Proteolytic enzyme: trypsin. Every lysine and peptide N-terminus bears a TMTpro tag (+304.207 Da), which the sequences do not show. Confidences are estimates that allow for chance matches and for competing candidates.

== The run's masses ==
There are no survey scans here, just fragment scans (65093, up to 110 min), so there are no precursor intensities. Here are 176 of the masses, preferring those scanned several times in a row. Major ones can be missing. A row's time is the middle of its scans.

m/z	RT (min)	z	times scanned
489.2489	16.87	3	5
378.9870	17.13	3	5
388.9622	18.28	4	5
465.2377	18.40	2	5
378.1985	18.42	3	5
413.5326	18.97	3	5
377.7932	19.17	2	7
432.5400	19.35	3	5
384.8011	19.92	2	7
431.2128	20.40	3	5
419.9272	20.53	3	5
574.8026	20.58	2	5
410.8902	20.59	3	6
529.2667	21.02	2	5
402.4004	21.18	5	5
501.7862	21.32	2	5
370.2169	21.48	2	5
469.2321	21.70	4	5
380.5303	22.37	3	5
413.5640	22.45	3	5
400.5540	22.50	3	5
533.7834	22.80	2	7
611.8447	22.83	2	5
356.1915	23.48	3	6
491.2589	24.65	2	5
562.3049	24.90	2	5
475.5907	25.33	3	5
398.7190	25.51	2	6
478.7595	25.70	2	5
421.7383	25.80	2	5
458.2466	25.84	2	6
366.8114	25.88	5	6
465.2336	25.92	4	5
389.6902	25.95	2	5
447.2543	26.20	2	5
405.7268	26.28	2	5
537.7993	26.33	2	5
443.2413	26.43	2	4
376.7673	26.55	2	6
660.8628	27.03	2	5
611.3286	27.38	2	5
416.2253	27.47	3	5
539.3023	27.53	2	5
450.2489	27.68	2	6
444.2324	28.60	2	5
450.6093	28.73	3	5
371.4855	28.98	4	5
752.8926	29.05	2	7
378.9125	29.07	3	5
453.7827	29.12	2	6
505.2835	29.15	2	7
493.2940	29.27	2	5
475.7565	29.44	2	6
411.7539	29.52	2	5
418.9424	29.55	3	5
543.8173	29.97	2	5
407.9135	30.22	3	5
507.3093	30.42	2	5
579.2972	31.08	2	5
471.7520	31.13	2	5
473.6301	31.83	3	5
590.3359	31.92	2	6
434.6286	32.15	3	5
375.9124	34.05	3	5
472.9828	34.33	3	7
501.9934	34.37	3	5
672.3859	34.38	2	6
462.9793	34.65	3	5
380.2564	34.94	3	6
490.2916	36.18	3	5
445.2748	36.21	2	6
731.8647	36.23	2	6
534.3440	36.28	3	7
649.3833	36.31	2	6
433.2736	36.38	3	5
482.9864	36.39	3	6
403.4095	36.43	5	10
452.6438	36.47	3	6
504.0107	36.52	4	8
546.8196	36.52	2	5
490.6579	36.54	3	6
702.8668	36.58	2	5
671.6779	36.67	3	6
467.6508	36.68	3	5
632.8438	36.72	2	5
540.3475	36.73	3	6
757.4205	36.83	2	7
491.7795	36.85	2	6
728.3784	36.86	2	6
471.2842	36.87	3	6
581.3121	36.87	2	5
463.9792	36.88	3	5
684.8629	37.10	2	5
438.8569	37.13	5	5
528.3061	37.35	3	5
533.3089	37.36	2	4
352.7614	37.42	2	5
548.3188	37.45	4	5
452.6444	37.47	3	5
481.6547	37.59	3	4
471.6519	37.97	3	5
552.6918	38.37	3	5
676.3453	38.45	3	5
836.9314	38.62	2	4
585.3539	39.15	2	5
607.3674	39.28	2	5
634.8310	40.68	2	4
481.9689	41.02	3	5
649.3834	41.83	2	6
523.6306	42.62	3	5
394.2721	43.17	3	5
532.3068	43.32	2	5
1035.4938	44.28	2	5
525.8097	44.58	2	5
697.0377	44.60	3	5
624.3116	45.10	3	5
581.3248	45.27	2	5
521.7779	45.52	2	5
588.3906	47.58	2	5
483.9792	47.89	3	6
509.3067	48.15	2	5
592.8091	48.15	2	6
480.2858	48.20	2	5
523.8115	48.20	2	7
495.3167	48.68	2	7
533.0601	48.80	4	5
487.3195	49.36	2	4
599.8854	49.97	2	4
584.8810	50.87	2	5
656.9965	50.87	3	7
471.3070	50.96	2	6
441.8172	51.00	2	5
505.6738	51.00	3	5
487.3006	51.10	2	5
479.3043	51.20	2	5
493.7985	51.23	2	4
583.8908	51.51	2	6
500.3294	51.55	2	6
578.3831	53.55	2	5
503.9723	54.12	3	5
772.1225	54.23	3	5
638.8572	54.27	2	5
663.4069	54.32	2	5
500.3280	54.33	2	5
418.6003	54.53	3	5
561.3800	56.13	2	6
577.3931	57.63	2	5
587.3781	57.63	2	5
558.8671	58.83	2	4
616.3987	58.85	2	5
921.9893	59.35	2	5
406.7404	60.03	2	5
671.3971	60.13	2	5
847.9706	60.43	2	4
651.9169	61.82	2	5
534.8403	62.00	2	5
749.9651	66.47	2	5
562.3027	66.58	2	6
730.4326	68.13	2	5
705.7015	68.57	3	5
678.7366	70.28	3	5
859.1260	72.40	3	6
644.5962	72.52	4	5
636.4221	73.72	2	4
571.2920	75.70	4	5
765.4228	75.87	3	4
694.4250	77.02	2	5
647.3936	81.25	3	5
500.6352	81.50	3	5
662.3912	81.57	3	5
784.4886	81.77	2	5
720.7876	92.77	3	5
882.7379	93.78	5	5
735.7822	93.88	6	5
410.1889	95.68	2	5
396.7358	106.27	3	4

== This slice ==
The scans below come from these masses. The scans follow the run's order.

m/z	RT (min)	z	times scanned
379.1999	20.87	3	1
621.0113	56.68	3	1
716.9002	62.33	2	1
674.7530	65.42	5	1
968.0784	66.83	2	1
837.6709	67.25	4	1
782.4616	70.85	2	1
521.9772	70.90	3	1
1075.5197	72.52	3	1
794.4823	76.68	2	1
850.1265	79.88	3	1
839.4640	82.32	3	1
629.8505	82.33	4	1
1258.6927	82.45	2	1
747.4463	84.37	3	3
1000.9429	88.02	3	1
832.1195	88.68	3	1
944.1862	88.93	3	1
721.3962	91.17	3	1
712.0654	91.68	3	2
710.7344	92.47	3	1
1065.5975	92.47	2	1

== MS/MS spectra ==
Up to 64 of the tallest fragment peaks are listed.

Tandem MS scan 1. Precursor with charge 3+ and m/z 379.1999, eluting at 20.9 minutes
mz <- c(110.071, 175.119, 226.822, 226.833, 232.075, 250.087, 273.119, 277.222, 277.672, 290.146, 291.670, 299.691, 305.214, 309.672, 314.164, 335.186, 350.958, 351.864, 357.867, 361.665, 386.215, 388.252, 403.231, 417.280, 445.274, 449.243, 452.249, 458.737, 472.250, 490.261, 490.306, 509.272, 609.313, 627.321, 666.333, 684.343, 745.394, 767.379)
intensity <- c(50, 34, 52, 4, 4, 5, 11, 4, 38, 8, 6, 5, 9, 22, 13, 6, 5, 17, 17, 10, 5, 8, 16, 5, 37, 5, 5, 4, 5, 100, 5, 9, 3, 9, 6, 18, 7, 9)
Peptide: M(ox)GHSIDR [very high, 99%]
Assignments: 175.119 y1, 290.146 y2, 403.231 y3, 490.261 y4, 627.321 y5, 314.164 y5^2, 684.343 y6, 452.249 b1, 509.272 b2, 273.119 y2-NH3, 472.250 y4-H2O, 609.313 y5-H2O, 666.333 y6-H2O, 445.274 b2-CH4SO, 357.867 precursor-CH4SO^3, 110.071 imm. H, 305.214 cleaved tag

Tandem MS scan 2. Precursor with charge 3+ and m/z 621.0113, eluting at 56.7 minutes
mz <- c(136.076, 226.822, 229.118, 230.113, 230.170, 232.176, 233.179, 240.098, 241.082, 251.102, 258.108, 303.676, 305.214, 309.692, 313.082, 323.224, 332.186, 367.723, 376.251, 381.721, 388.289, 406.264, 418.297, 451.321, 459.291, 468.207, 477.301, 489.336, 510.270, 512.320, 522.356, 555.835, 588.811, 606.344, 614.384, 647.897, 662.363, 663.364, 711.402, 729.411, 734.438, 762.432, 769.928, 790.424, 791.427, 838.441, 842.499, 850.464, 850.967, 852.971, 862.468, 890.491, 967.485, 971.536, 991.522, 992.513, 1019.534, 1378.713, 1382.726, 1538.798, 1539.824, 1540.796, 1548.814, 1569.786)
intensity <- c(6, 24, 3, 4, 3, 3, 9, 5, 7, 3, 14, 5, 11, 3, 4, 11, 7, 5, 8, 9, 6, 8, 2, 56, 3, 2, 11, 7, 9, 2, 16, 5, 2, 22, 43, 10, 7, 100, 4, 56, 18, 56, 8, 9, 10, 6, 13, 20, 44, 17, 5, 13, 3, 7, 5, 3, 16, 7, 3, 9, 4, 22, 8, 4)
Peptide: TAEGVQEIDYK [very high, 99%]
Assignments: 451.321 y1, 614.384 y2, 729.411 y3, 842.499 y4, 971.536 y5, 406.264 b1, 477.301 b2, 606.344 b3, 663.364 b4, 762.432 b5, 890.491 b6, 1019.534 b7, 711.402 y3-H2O, 459.291 b2-H2O, 734.438 a5, 229.118 int(ID), 230.113 int(QE-CO), 240.098 int(QE-H2O), 258.108 int(QE), 136.076 imm. Y, 305.214 cleaved tag

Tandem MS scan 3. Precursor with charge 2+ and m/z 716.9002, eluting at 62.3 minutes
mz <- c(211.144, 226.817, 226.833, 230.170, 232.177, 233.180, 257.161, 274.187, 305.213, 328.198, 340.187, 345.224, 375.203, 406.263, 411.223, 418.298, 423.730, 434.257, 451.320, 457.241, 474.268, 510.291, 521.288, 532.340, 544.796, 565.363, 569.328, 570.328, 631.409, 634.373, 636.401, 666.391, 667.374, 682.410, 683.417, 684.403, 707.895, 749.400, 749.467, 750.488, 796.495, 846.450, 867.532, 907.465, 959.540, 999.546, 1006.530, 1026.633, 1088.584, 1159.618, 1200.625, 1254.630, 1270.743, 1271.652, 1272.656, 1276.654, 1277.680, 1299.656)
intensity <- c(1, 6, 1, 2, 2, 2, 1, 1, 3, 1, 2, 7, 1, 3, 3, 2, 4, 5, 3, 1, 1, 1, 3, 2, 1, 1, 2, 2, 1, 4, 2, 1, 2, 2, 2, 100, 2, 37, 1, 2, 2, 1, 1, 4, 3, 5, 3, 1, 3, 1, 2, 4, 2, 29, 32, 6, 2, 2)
Peptide: ESIDPIEAVR [very high, 99%]
Assignments: 274.187 y2, 345.224 y3, 474.268 y4, 684.403 y6, 999.546 y9, 434.257 b1, 521.288 b2, 634.373 b3, 749.400 b4, 846.450 b5, 959.540 b6, 1088.584 b7, 1159.618 b8, 257.161 y2-NH3, 328.198 y3-NH3, 457.241 y4-NH3, 570.328 y5-NH3, 666.391 y6-H2O, 667.374 y6-NH3, 406.263 a1, 707.895 precursor-H2O^2, 211.144 int(PI), 340.187 int(PIE), 411.223 int(PIEA), 510.291 int(PIEAV), 305.213 cleaved tag

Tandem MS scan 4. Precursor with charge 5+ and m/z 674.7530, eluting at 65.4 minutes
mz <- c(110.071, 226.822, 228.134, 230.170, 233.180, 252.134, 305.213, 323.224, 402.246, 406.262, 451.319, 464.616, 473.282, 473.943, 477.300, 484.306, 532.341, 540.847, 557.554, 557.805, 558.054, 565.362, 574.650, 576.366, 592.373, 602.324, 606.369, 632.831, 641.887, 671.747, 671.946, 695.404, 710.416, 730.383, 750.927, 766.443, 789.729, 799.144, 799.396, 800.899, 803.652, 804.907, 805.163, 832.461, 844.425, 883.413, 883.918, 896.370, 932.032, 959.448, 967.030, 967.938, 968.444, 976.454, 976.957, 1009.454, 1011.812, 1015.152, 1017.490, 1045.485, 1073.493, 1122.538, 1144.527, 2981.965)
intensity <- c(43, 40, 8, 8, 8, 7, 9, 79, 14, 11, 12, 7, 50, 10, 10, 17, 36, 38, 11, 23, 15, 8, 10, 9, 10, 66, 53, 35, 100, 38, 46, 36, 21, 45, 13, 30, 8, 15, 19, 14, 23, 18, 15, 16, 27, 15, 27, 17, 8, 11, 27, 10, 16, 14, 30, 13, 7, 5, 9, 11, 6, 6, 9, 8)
Peptide: no reliable match

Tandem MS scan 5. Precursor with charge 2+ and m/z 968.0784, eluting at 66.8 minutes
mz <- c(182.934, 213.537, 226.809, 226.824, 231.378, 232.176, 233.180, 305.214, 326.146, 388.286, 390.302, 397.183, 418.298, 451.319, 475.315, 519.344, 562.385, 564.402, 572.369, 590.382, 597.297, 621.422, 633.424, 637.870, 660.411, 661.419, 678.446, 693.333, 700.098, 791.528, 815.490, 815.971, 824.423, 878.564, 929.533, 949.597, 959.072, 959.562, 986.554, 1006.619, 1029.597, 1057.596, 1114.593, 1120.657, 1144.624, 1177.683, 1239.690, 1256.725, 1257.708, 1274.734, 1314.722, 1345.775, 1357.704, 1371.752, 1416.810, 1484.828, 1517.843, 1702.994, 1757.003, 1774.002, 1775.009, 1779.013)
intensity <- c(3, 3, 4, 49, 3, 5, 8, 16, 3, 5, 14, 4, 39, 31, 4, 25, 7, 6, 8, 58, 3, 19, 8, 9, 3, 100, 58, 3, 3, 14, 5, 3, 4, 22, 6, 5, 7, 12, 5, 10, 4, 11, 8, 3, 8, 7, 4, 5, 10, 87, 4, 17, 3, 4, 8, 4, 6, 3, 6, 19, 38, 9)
Peptide: LTAAPGNGASIGGLK [very high, 99%]
Assignments: 451.319 y1, 564.402 y2, 621.422 y3, 678.446 y4, 791.528 y5, 878.564 y6, 949.597 y7, 1006.619 y8, 1120.657 y9, 1177.683 y10, 1274.734 y11, 637.870 y11^2, 1345.775 y12, 1416.810 y13, 1517.843 y14, 418.298 b1, 519.344 b2, 590.382 b3, 661.419 b4, 815.490 b6, 929.533 b7, 986.554 b8, 1057.596 b9, 1144.624 b10, 1257.708 b11, 1314.722 b12, 1371.752 b13, 1484.828 b14, 1256.725 y11-H2O, 572.369 b3-H2O, 1239.690 b11-H2O, 390.302 a1, 562.385 a3, 633.424 a4, 1029.597 a9, 959.072 precursor-H2O^2, 959.562 precursor-NH3^2, 326.146 int(PGNG), 397.183 int(PGNGA), 305.214 cleaved tag

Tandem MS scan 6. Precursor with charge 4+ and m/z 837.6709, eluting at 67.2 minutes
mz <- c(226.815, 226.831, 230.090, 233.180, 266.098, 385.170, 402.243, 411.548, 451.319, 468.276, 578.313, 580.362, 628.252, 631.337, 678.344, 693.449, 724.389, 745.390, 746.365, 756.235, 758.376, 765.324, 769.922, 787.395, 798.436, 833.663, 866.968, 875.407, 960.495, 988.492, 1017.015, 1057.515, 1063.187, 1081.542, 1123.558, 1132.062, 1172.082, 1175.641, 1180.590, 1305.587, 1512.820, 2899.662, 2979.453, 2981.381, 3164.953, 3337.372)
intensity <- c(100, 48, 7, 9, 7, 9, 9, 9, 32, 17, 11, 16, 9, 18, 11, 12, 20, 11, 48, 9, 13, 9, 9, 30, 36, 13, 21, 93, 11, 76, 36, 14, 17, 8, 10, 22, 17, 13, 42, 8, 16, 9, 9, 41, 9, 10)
Peptide: YYDELPTEGNEHGQAFRDVELEK [very high, 99%]
Assignments: 451.319 y1, 580.362 y2, 693.449 y3, 769.922 y10^2, 798.436 y11^2, 866.968 y12^2, 578.313 y12^3, 1017.015 y15^2, 678.344 y15^3, 1081.542 y16^2, 1132.062 y17^2, 1180.590 y18^2, 787.395 y18^3, 468.276 b1, 631.337 b2, 746.365 b3, 875.407 b4, 988.492 b5, 1123.558 y17-NH3^2, 1172.082 y18-NH3^2, 960.495 a5, 385.170 int(PTEG), 628.252 int(PTEGNE)

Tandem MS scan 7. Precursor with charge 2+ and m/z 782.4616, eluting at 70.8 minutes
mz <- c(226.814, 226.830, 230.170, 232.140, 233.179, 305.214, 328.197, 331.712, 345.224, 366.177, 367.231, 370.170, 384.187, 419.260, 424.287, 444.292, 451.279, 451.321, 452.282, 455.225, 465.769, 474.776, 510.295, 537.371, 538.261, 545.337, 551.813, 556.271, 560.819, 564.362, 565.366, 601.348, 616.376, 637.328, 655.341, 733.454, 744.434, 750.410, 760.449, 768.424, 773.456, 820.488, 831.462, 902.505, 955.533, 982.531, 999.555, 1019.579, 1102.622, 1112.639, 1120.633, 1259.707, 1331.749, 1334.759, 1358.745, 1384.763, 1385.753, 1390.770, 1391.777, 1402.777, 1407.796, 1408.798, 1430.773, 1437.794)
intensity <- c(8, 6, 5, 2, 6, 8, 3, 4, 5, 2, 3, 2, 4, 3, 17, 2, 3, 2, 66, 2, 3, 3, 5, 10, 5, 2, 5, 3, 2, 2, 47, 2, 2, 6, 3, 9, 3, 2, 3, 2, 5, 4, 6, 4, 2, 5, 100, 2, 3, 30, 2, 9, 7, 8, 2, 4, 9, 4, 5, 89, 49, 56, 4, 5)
Peptide: FIPASQATVLGR [very high, 99%]
Assignments: 232.140 y2, 345.224 y3, 444.292 y4, 545.337 y5, 616.376 y6, 744.434 y7, 831.462 y8, 902.505 y9, 999.555 y10, 1112.639 y11, 452.282 b1, 565.366 b2, 733.454 b4, 820.488 b5, 1019.579 b7, 1120.633 b8, 328.197 y3-NH3, 982.531 y10-NH3, 1102.622 b8-H2O, 424.287 a1, 537.371 a2, 773.456 precursor-H2O^2, 384.187 int(PASQ), 455.225 int(PASQA), 556.271 int(PASQAT), 305.214 cleaved tag

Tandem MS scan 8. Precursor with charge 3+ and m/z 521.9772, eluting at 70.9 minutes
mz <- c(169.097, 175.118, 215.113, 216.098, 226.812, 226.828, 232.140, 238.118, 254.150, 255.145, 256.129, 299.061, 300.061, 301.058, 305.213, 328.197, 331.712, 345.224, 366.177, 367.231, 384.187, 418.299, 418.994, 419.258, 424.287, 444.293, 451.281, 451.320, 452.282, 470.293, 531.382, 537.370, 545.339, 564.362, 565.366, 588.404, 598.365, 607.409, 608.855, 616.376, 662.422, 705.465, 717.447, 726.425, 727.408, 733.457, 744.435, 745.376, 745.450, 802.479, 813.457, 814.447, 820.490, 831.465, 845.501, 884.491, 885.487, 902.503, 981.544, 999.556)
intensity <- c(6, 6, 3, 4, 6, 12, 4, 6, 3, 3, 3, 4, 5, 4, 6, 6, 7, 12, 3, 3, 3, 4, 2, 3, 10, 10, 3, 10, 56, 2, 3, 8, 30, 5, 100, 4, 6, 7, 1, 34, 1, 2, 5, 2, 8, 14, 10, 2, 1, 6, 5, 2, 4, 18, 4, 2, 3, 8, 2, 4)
Same neutral mass as scan 7, at another charge and at about the same time. Shared peaks include scan 7's y3, y4, y5, y6, y7, y8, y9 and y10.
Peptide: FIPASQATVLGR [very high, 99%]
Assignments: 175.118 y1, 232.140 y2, 345.224 y3, 444.293 y4, 545.339 y5, 616.376 y6, 744.435 y7, 831.465 y8, 902.503 y9, 999.556 y10, 452.282 b1, 565.366 b2, 662.422 b3, 733.457 b4, 820.490 b5, 215.113 y2-NH3, 328.197 y3-NH3, 598.365 y6-H2O, 726.425 y7-H2O, 727.408 y7-NH3, 813.457 y8-H2O, 814.447 y8-NH3, 884.491 y9-H2O, 981.544 y10-H2O, 802.479 b5-H2O, 424.287 a1, 537.370 a2, 705.465 a4, 169.097 int(PA), 216.098 int(SQ), 238.118 int(PAS-H2O), 256.129 int(PAS), 384.187 int(PASQ), 305.213 cleaved tag

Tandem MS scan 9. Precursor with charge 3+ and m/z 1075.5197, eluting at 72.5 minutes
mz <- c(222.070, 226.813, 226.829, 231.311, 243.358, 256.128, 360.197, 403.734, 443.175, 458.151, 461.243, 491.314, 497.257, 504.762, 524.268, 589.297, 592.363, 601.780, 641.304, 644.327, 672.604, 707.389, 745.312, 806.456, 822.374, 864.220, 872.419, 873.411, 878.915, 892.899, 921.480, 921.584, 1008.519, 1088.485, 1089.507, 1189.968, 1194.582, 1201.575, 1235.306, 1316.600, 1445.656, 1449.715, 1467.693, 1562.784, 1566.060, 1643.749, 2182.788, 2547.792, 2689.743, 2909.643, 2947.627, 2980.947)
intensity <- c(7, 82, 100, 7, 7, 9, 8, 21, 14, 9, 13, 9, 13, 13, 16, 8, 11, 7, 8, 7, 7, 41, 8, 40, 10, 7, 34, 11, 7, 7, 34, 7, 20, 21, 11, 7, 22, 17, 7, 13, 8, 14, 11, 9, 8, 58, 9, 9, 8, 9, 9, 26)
Peptide: SVTDVDSGESVSIPTEDISEPMFHQGR picked at isotope +1 [very high, 99%]
Assignments: 360.197 y3, 497.257 y4, 644.327 y5, 872.419 y7, 1088.485 y9, 1201.575 y10, 1316.600 y11, 1445.656 y12, 1643.749 y14, 822.374 y14^2, 878.915 y15^2, 491.314 b2, 592.363 b3, 707.389 b4, 806.456 b5, 921.480 b6, 1008.519 b7, 1194.582 b9, 1467.693 b12, 1449.715 b12-H2O, 1562.784 b13-H2O, 443.175 int(PTED)

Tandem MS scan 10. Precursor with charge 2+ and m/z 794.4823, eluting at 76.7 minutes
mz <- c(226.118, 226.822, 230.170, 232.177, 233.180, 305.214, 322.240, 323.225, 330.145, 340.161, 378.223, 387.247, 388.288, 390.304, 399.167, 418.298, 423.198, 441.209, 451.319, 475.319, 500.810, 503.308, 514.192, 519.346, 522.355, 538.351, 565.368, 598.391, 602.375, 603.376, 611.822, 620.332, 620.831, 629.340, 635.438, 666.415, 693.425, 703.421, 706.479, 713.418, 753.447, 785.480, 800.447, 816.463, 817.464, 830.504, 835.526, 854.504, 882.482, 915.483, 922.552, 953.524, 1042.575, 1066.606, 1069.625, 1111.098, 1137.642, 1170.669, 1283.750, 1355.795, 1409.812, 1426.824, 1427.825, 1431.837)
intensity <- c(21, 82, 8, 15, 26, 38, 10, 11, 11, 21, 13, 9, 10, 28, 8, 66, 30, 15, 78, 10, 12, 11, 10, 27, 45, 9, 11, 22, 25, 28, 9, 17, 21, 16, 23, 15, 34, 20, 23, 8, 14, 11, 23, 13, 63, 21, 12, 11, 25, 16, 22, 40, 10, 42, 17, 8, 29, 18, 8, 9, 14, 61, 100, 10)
Peptide: LTFSEALAK [very high, 99%]
Assignments: 451.319 y1, 522.355 y2, 635.438 y3, 706.479 y4, 835.526 y5, 922.552 y6, 1069.625 y7, 1170.669 y8, 418.298 b1, 519.346 b2, 666.415 b3, 753.447 b4, 882.482 b5, 953.524 b6, 1066.606 b7, 1137.642 b8, 390.304 a1, 785.480 precursor-H2O^2, 305.214 cleaved tag

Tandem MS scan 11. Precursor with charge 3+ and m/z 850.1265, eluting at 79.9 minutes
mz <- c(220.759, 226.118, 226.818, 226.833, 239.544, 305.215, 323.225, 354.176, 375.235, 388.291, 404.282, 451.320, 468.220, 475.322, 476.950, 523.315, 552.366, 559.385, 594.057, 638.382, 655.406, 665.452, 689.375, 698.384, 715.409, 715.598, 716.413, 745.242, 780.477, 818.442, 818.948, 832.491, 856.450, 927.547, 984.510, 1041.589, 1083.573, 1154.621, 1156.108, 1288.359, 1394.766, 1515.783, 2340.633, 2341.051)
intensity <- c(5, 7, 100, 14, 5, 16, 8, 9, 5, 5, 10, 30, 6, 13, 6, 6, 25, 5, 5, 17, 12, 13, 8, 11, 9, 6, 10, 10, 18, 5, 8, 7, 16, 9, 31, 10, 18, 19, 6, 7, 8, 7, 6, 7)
Peptide: VAYW(diox)QVAPQQNFDLTK [high, 90%]
Assignments: 451.320 y1, 552.366 y2, 665.452 y3, 780.477 y4, 927.547 y5, 1041.589 y6, 1394.766 y9, 404.282 b1, 475.322 b2, 638.382 b3, 856.450 b4, 984.510 b5, 1083.573 b6, 1154.621 b7, 689.375 y9-NH3^2, 226.118 int(PQ), 354.176 int(PQQ), 468.220 int(PQQN), 305.215 cleaved tag

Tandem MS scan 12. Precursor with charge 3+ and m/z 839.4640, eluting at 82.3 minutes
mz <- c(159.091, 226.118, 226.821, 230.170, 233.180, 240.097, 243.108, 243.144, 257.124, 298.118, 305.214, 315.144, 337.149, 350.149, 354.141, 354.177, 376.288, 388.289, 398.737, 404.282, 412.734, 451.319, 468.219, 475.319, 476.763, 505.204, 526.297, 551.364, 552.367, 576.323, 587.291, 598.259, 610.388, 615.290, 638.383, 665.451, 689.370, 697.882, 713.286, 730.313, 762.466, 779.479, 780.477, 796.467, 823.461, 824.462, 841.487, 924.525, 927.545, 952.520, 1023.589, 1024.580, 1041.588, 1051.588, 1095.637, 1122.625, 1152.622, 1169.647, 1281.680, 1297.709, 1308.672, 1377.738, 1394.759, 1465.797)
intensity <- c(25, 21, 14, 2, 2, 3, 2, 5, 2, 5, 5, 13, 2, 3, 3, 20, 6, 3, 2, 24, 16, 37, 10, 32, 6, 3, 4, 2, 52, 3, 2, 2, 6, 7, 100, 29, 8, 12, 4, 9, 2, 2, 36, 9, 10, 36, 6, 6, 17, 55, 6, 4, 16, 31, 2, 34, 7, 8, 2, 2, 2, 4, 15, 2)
Relative to scan 11, this peptide measures about 31.99 Da lighter. Recurring here: that scan's b3, y1, y2, y3, y4, y5, y6 and y9. Shifted by that mass: scan 11's b4 to 824.462, b5 to 952.520, b6 to 1051.588, b7 to 1122.625.
Peptide: VAYWQVAPQQNFDLTK [very high, 99%]
Assignments: 451.319 y1, 552.367 y2, 665.451 y3, 780.477 y4, 927.545 y5, 1041.588 y6, 1169.647 y7, 1297.709 y8, 1394.759 y9, 697.882 y9^2, 1465.797 y10, 404.282 b1, 475.319 b2, 638.383 b3, 824.462 b4, 952.520 b5, 1051.588 b6, 1122.625 b7, 762.466 y4-H2O, 1152.622 y7-NH3, 576.323 y7-H2O^2, 1377.738 y9-NH3, 689.370 y9-NH3^2, 376.288 a1, 610.388 a3, 796.467 a4, 924.525 a5, 1023.589 a6, 226.118 int(PQ), 243.108 int(QN), 257.124 int(QQ), 315.144 int(WQ), 350.149 int(YW), 354.177 int(PQQ), 468.219 int(PQQN), 505.204 int(QNFD), 615.290 int(PQQNF), 730.313 int(PQQNFD), 159.091 imm. W, 305.214 cleaved tag

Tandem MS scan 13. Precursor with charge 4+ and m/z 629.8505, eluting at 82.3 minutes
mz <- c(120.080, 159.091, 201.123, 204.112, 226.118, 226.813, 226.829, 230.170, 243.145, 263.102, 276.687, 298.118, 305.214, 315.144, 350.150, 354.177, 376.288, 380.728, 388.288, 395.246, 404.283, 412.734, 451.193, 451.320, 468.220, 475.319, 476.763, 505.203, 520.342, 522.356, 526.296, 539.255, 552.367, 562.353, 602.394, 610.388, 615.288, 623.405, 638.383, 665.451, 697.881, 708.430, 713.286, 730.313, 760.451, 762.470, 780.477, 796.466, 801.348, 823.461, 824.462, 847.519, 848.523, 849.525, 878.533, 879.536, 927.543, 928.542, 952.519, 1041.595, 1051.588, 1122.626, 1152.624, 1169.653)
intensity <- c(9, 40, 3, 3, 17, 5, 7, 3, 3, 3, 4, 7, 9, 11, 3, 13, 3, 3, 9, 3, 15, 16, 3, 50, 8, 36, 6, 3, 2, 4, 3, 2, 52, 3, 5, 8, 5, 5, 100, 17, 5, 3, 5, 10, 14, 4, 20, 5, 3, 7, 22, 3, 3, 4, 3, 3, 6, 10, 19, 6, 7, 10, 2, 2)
The same neutral mass as scan 12, at another charge and at about the same time. The peaks in common include scan 12's y1, y2, y3, y4, y5, y6, y7 and y9^2.
Peptide: VAYWQVAPQQNFDLTK [very high, 99%]
Assignments: 451.320 y1, 552.367 y2, 276.687 y2^2, 665.451 y3, 780.477 y4, 927.543 y5, 1041.595 y6, 1169.653 y7, 697.881 y9^2, 404.283 b1, 475.319 b2, 638.383 b3, 824.462 b4, 952.519 b5, 1051.588 b6, 1122.626 b7, 762.470 y4-H2O, 1152.624 y7-NH3, 376.288 a1, 610.388 a3, 796.466 a4, 226.118 int(PQ), 263.102 int(FD), 315.144 int(WQ), 350.150 int(YW), 354.177 int(PQQ), 468.220 int(PQQN), 505.203 int(QNFD), 615.288 int(PQQNF), 730.313 int(PQQNFD), 120.080 imm. F, 159.091 imm. W, 305.214 cleaved tag

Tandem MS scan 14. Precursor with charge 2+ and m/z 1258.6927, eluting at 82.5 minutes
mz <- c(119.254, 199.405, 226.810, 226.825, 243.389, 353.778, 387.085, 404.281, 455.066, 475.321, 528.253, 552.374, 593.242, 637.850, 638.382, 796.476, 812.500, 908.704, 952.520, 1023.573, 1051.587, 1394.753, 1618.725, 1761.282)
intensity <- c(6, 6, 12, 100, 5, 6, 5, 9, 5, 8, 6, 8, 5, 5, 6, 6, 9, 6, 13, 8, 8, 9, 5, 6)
The same neutral mass as scan 12, at another charge and at about the same time. Recurring here: scan 12's b1, b2, b3, b5, b6, y2 and y9.
Peptide: VAYWQVAPQQNFDLTK [high, 90%]
Assignments: 552.374 y2, 1394.753 y9, 404.281 b1, 475.321 b2, 638.382 b3, 952.520 b5, 1051.587 b6, 1023.573 y6-H2O

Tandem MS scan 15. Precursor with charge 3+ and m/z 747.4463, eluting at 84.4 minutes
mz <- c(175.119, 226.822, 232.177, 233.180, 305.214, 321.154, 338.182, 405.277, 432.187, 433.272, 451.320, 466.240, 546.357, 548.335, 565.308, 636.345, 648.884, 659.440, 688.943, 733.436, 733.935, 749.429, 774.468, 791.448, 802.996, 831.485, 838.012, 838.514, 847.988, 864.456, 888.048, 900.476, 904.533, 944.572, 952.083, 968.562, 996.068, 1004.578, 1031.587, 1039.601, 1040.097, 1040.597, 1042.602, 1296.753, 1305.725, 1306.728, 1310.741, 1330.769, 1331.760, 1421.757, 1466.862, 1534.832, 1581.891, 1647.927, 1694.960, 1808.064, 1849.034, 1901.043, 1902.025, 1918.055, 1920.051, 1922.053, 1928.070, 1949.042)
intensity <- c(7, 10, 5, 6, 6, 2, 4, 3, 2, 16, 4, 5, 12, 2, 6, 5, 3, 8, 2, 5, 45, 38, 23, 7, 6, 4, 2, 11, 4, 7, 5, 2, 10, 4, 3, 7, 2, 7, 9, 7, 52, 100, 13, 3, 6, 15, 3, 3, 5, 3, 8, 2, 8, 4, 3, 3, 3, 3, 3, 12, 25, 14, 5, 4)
Peptide: QLIDGIKDLAVQYR [very high, 99%]
Assignments: 175.119 y1, 338.182 y2, 466.240 y3, 565.308 y4, 636.345 y5, 749.429 y6, 864.456 y7, 1296.753 y8, 648.884 y8^2, 1466.862 y10, 733.935 y10^2, 1581.891 y11, 791.448 y11^2, 1694.960 y12, 847.988 y12^2, 1808.064 y13, 904.533 y13^2, 433.272 b1, 546.357 b2, 659.440 b3, 774.468 b4, 831.485 b5, 944.572 b6, 688.943 b7^2, 802.996 b9^2, 838.514 b10^2, 888.048 b11^2, 952.083 b12^2, 321.154 y2-NH3, 405.277 a1, 548.335 int(KD), 305.214 cleaved tag

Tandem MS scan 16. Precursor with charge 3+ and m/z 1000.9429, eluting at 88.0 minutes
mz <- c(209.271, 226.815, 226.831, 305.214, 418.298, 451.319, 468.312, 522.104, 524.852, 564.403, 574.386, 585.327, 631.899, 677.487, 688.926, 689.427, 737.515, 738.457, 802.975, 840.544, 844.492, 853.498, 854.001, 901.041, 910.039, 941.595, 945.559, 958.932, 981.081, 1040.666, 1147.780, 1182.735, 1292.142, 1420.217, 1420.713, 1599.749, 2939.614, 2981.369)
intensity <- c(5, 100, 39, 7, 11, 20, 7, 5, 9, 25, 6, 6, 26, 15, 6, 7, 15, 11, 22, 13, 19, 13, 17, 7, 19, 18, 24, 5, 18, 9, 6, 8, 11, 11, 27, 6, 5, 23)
Peptide: KPTIVN(deam)NVETLAAVTYIIK [high, 95%]
Assignments: 451.319 y1, 564.403 y2, 677.487 y3, 840.544 y4, 941.595 y5, 1040.666 y6, 1182.735 y8, 737.515 b1, 468.312 b3^2, 524.852 b4^2, 574.386 b5^2, 631.899 b6^2, 688.926 b7^2, 738.457 b8^2, 802.975 b9^2, 853.498 b10^2, 910.039 b11^2, 945.559 b12^2, 981.081 b13^2, 844.492 b10-H2O^2, 901.041 b11-H2O^2, 305.214 cleaved tag, 689.427 b7^2+i, 854.001 b10^2+i

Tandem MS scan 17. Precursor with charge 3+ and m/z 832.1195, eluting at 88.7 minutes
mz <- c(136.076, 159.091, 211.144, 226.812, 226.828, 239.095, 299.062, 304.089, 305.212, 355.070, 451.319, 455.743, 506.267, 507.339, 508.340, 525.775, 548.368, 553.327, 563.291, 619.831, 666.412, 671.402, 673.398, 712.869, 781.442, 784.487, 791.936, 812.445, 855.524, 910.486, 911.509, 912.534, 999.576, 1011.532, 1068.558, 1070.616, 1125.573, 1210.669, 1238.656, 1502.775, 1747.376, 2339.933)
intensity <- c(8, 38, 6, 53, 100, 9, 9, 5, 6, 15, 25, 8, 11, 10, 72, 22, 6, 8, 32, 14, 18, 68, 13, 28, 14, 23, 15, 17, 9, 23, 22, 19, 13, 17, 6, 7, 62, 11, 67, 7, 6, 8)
Peptide: TFLDQ(deam)TGGLWASGALYGK [very high, 99%]
Assignments: 451.319 y1, 508.340 y2, 671.402 y3, 784.487 y4, 855.524 y5, 912.534 y6, 999.576 y7, 1070.616 y8, 553.327 b2, 666.412 b3, 781.442 b4, 910.486 b5, 1011.532 b6, 1068.558 b7, 1125.573 b8, 1238.656 b9, 1210.669 a9, 136.076 imm. Y, 159.091 imm. W, 305.212 cleaved tag

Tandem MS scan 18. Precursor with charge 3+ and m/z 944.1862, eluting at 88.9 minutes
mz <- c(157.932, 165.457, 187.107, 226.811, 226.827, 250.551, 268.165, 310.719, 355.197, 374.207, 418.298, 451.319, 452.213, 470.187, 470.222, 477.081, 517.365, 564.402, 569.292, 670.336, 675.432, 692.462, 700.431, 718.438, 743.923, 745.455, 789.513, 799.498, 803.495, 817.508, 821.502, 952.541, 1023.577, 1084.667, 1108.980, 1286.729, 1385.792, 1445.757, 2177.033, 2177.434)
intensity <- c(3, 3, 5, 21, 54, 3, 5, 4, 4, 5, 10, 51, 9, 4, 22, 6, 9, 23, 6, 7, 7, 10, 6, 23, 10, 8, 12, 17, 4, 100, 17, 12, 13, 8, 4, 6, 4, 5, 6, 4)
Peptide: LVNSVPGLSDVTSSFAMEQIK [very high, 99%]
Assignments: 451.319 y1, 564.402 y2, 692.462 y3, 821.502 y4, 952.541 y5, 1023.577 y6, 1445.757 y10, 418.298 b1, 517.365 b2, 718.438 b4, 817.508 b5, 1084.667 b8, 1286.729 b10, 1385.792 b11, 675.432 y3-NH3, 803.495 y4-H2O, 700.431 b4-H2O, 799.498 b5-H2O, 789.513 a5, 187.107 int(SV), 268.165 int(PGL), 355.197 int(PGLS), 470.222 int(PGLSD), 569.292 int(PGLSDV)

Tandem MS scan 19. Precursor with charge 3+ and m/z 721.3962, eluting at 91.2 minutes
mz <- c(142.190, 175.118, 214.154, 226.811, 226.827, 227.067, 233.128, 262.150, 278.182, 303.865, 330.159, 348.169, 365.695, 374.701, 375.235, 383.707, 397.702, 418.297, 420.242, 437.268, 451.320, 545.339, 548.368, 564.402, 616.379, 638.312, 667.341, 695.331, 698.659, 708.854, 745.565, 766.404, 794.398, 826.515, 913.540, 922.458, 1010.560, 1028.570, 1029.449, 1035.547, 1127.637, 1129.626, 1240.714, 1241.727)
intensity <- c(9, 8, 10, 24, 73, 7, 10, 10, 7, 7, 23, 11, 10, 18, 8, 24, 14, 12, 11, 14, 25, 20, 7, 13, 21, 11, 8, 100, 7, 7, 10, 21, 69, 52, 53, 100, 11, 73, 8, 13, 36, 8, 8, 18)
Peptide: DW(diox)GVQIVDSPLAGLLSR [high, 90%]
Assignments: 175.118 y1, 262.150 y2, 375.235 y3, 545.339 y5, 616.379 y6, 826.515 y8, 913.540 y9, 1028.570 y10, 1127.637 y11, 1240.714 y12, 420.242 b1, 638.312 b2, 695.331 b3, 794.398 b4, 922.458 b5, 1035.547 b6, 1010.560 y10-H2O, 667.341 a3, 766.404 a4

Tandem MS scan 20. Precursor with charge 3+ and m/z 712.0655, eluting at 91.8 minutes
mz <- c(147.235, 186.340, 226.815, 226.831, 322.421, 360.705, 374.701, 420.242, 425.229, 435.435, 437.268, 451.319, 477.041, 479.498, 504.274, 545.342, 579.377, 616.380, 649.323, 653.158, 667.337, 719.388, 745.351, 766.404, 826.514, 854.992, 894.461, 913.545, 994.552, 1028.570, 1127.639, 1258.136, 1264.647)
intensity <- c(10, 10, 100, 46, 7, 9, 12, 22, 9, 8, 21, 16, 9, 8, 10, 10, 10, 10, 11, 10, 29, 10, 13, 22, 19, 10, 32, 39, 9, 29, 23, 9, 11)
Against scan 19, this peptide measures about 27.99 Da lighter. Shared peaks include that scan's b1, y5, y6, y8, y9, y10 and y11. Moved by the same mass: that scan's b3 to 667.337, b4 to 766.404, b5 to 894.461.
Peptide: DW(kyn)GVQIVDSPLAGLLSR [high, 90%]
Assignments: 545.342 y5, 616.380 y6, 826.514 y8, 913.545 y9, 1028.570 y10, 1127.639 y11, 420.242 b1, 667.337 b3, 766.404 b4, 894.461 b5, 649.323 b3-H2O

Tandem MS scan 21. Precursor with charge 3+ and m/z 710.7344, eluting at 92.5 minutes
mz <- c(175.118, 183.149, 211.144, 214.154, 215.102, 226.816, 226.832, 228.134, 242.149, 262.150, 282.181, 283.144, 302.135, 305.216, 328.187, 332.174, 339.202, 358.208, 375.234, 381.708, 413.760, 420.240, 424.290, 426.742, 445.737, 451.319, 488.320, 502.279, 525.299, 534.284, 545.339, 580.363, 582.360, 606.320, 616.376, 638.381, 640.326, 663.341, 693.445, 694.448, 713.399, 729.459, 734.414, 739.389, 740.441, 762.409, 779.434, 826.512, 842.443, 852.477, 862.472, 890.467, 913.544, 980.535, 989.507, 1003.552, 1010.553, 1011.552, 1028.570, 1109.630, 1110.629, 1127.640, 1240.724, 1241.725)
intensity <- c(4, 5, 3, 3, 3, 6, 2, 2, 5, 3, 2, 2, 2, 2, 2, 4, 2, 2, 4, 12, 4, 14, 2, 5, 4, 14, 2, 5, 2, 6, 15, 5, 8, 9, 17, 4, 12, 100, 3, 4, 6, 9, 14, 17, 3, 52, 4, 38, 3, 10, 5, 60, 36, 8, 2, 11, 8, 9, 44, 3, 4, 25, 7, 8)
Compared with scan 20, this peptide measures about 3.99 Da lighter. Shared peaks include scan 20's b1, y5, y6, y8, y9, y10 and y11. Shifted by that mass: scan 20's b3 to 663.341, b4 to 762.409, b5 to 890.467.
Peptide: DWGVQIVDSPLAGLLSR [very high, 99%]
Assignments: 175.118 y1, 262.150 y2, 375.234 y3, 488.320 y4, 545.339 y5, 616.376 y6, 729.459 y7, 826.512 y8, 413.760 y8^2, 913.544 y9, 1028.570 y10, 1127.640 y11, 1240.724 y12, 420.240 b1, 606.320 b2, 663.341 b3, 762.409 b4, 890.467 b5, 1003.552 b6, 358.208 y3-NH3, 1010.553 y10-H2O, 1011.552 y10-NH3, 1109.630 y11-H2O, 734.414 a4, 862.472 a5, 183.149 int(PL-CO), 211.144 int(PL), 214.154 int(QI-CO), 215.102 int(VD), 228.134 int(VQ), 242.149 int(QI), 282.181 int(PLA), 302.135 int(VDS), 328.187 int(IVD), 339.202 int(PLAG), 305.216 cleaved tag, 1110.629 y11-H2O+i, 1241.725 y12+i
Further peaks fit a co-eluting peptide: GYDVLQYFEMMK/3 at m/z 711.37, with 451.319 y1, 525.299 b2, 582.360 y2, 640.326 b3, 713.399 y3, 739.389 b4, 842.443 y4, 852.477 b5, 980.535 b6, 989.507 y5

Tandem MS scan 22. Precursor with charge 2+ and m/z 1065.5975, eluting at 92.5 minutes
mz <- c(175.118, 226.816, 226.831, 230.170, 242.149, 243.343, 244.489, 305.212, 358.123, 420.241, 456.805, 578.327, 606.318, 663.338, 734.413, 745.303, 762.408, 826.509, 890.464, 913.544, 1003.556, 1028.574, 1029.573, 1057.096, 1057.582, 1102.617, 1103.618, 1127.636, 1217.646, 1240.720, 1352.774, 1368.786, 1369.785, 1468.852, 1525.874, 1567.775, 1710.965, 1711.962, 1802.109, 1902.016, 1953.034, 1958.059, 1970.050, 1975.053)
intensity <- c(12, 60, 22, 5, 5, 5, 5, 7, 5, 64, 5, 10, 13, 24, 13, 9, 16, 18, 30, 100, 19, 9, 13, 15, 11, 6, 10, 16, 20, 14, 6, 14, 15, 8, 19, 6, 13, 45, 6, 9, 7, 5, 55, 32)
The same neutral mass as scan 21, at another charge and at about the same time. The peaks in common include scan 21's b5, b6, y1, y8, y9, y10, y11 and y12.
Peptide: DWGVQIVDSPLAGLLSR [very high, 99%]
Assignments: 175.118 y1, 826.509 y8, 913.544 y9, 1028.574 y10, 1127.636 y11, 1240.720 y12, 1368.786 y13, 1710.965 y16, 420.241 b1, 606.318 b2, 663.338 b3, 762.408 b4, 890.464 b5, 1003.556 b6, 1102.617 b7, 1217.646 b8, 578.327 a2, 734.413 a4, 1057.096 precursor-NH3^2, 242.149 int(QI), 305.212 cleaved tag, 1369.785 y13+i

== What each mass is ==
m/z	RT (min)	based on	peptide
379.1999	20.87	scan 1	M(ox)GHSIDR
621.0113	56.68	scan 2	TAEGVQEIDYK
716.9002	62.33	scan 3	ESIDPIEAVR
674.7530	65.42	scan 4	unknown
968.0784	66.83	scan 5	LTAAPGNGASIGGLK
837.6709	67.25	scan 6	YYDELPTEGNEHGQAFRDVELEK
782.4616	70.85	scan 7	FIPASQATVLGR
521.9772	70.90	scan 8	FIPASQATVLGR
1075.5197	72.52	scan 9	SVTDVDSGESVSIPTEDISEPMFHQGR picked at isotope +1
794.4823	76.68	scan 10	LTFSEALAK
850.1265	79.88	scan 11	VAYW(diox)QVAPQQNFDLTK
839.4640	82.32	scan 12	VAYWQVAPQQNFDLTK
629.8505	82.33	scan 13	VAYWQVAPQQNFDLTK
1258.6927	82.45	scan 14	VAYWQVAPQQNFDLTK
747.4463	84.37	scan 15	QLIDGIKDLAVQYR
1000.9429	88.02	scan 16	KPTIVN(deam)NVETLAAVTYIIK
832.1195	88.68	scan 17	TFLDQ(deam)TGGLWASGALYGK
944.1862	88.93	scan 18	LVNSVPGLSDVTSSFAMEQIK
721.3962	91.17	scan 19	DW(diox)GVQIVDSPLAGLLSR
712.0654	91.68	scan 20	DW(kyn)GVQIVDSPLAGLLSR
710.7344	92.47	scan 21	DWGVQIVDSPLAGLLSR
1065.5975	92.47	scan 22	DWGVQIVDSPLAGLLSR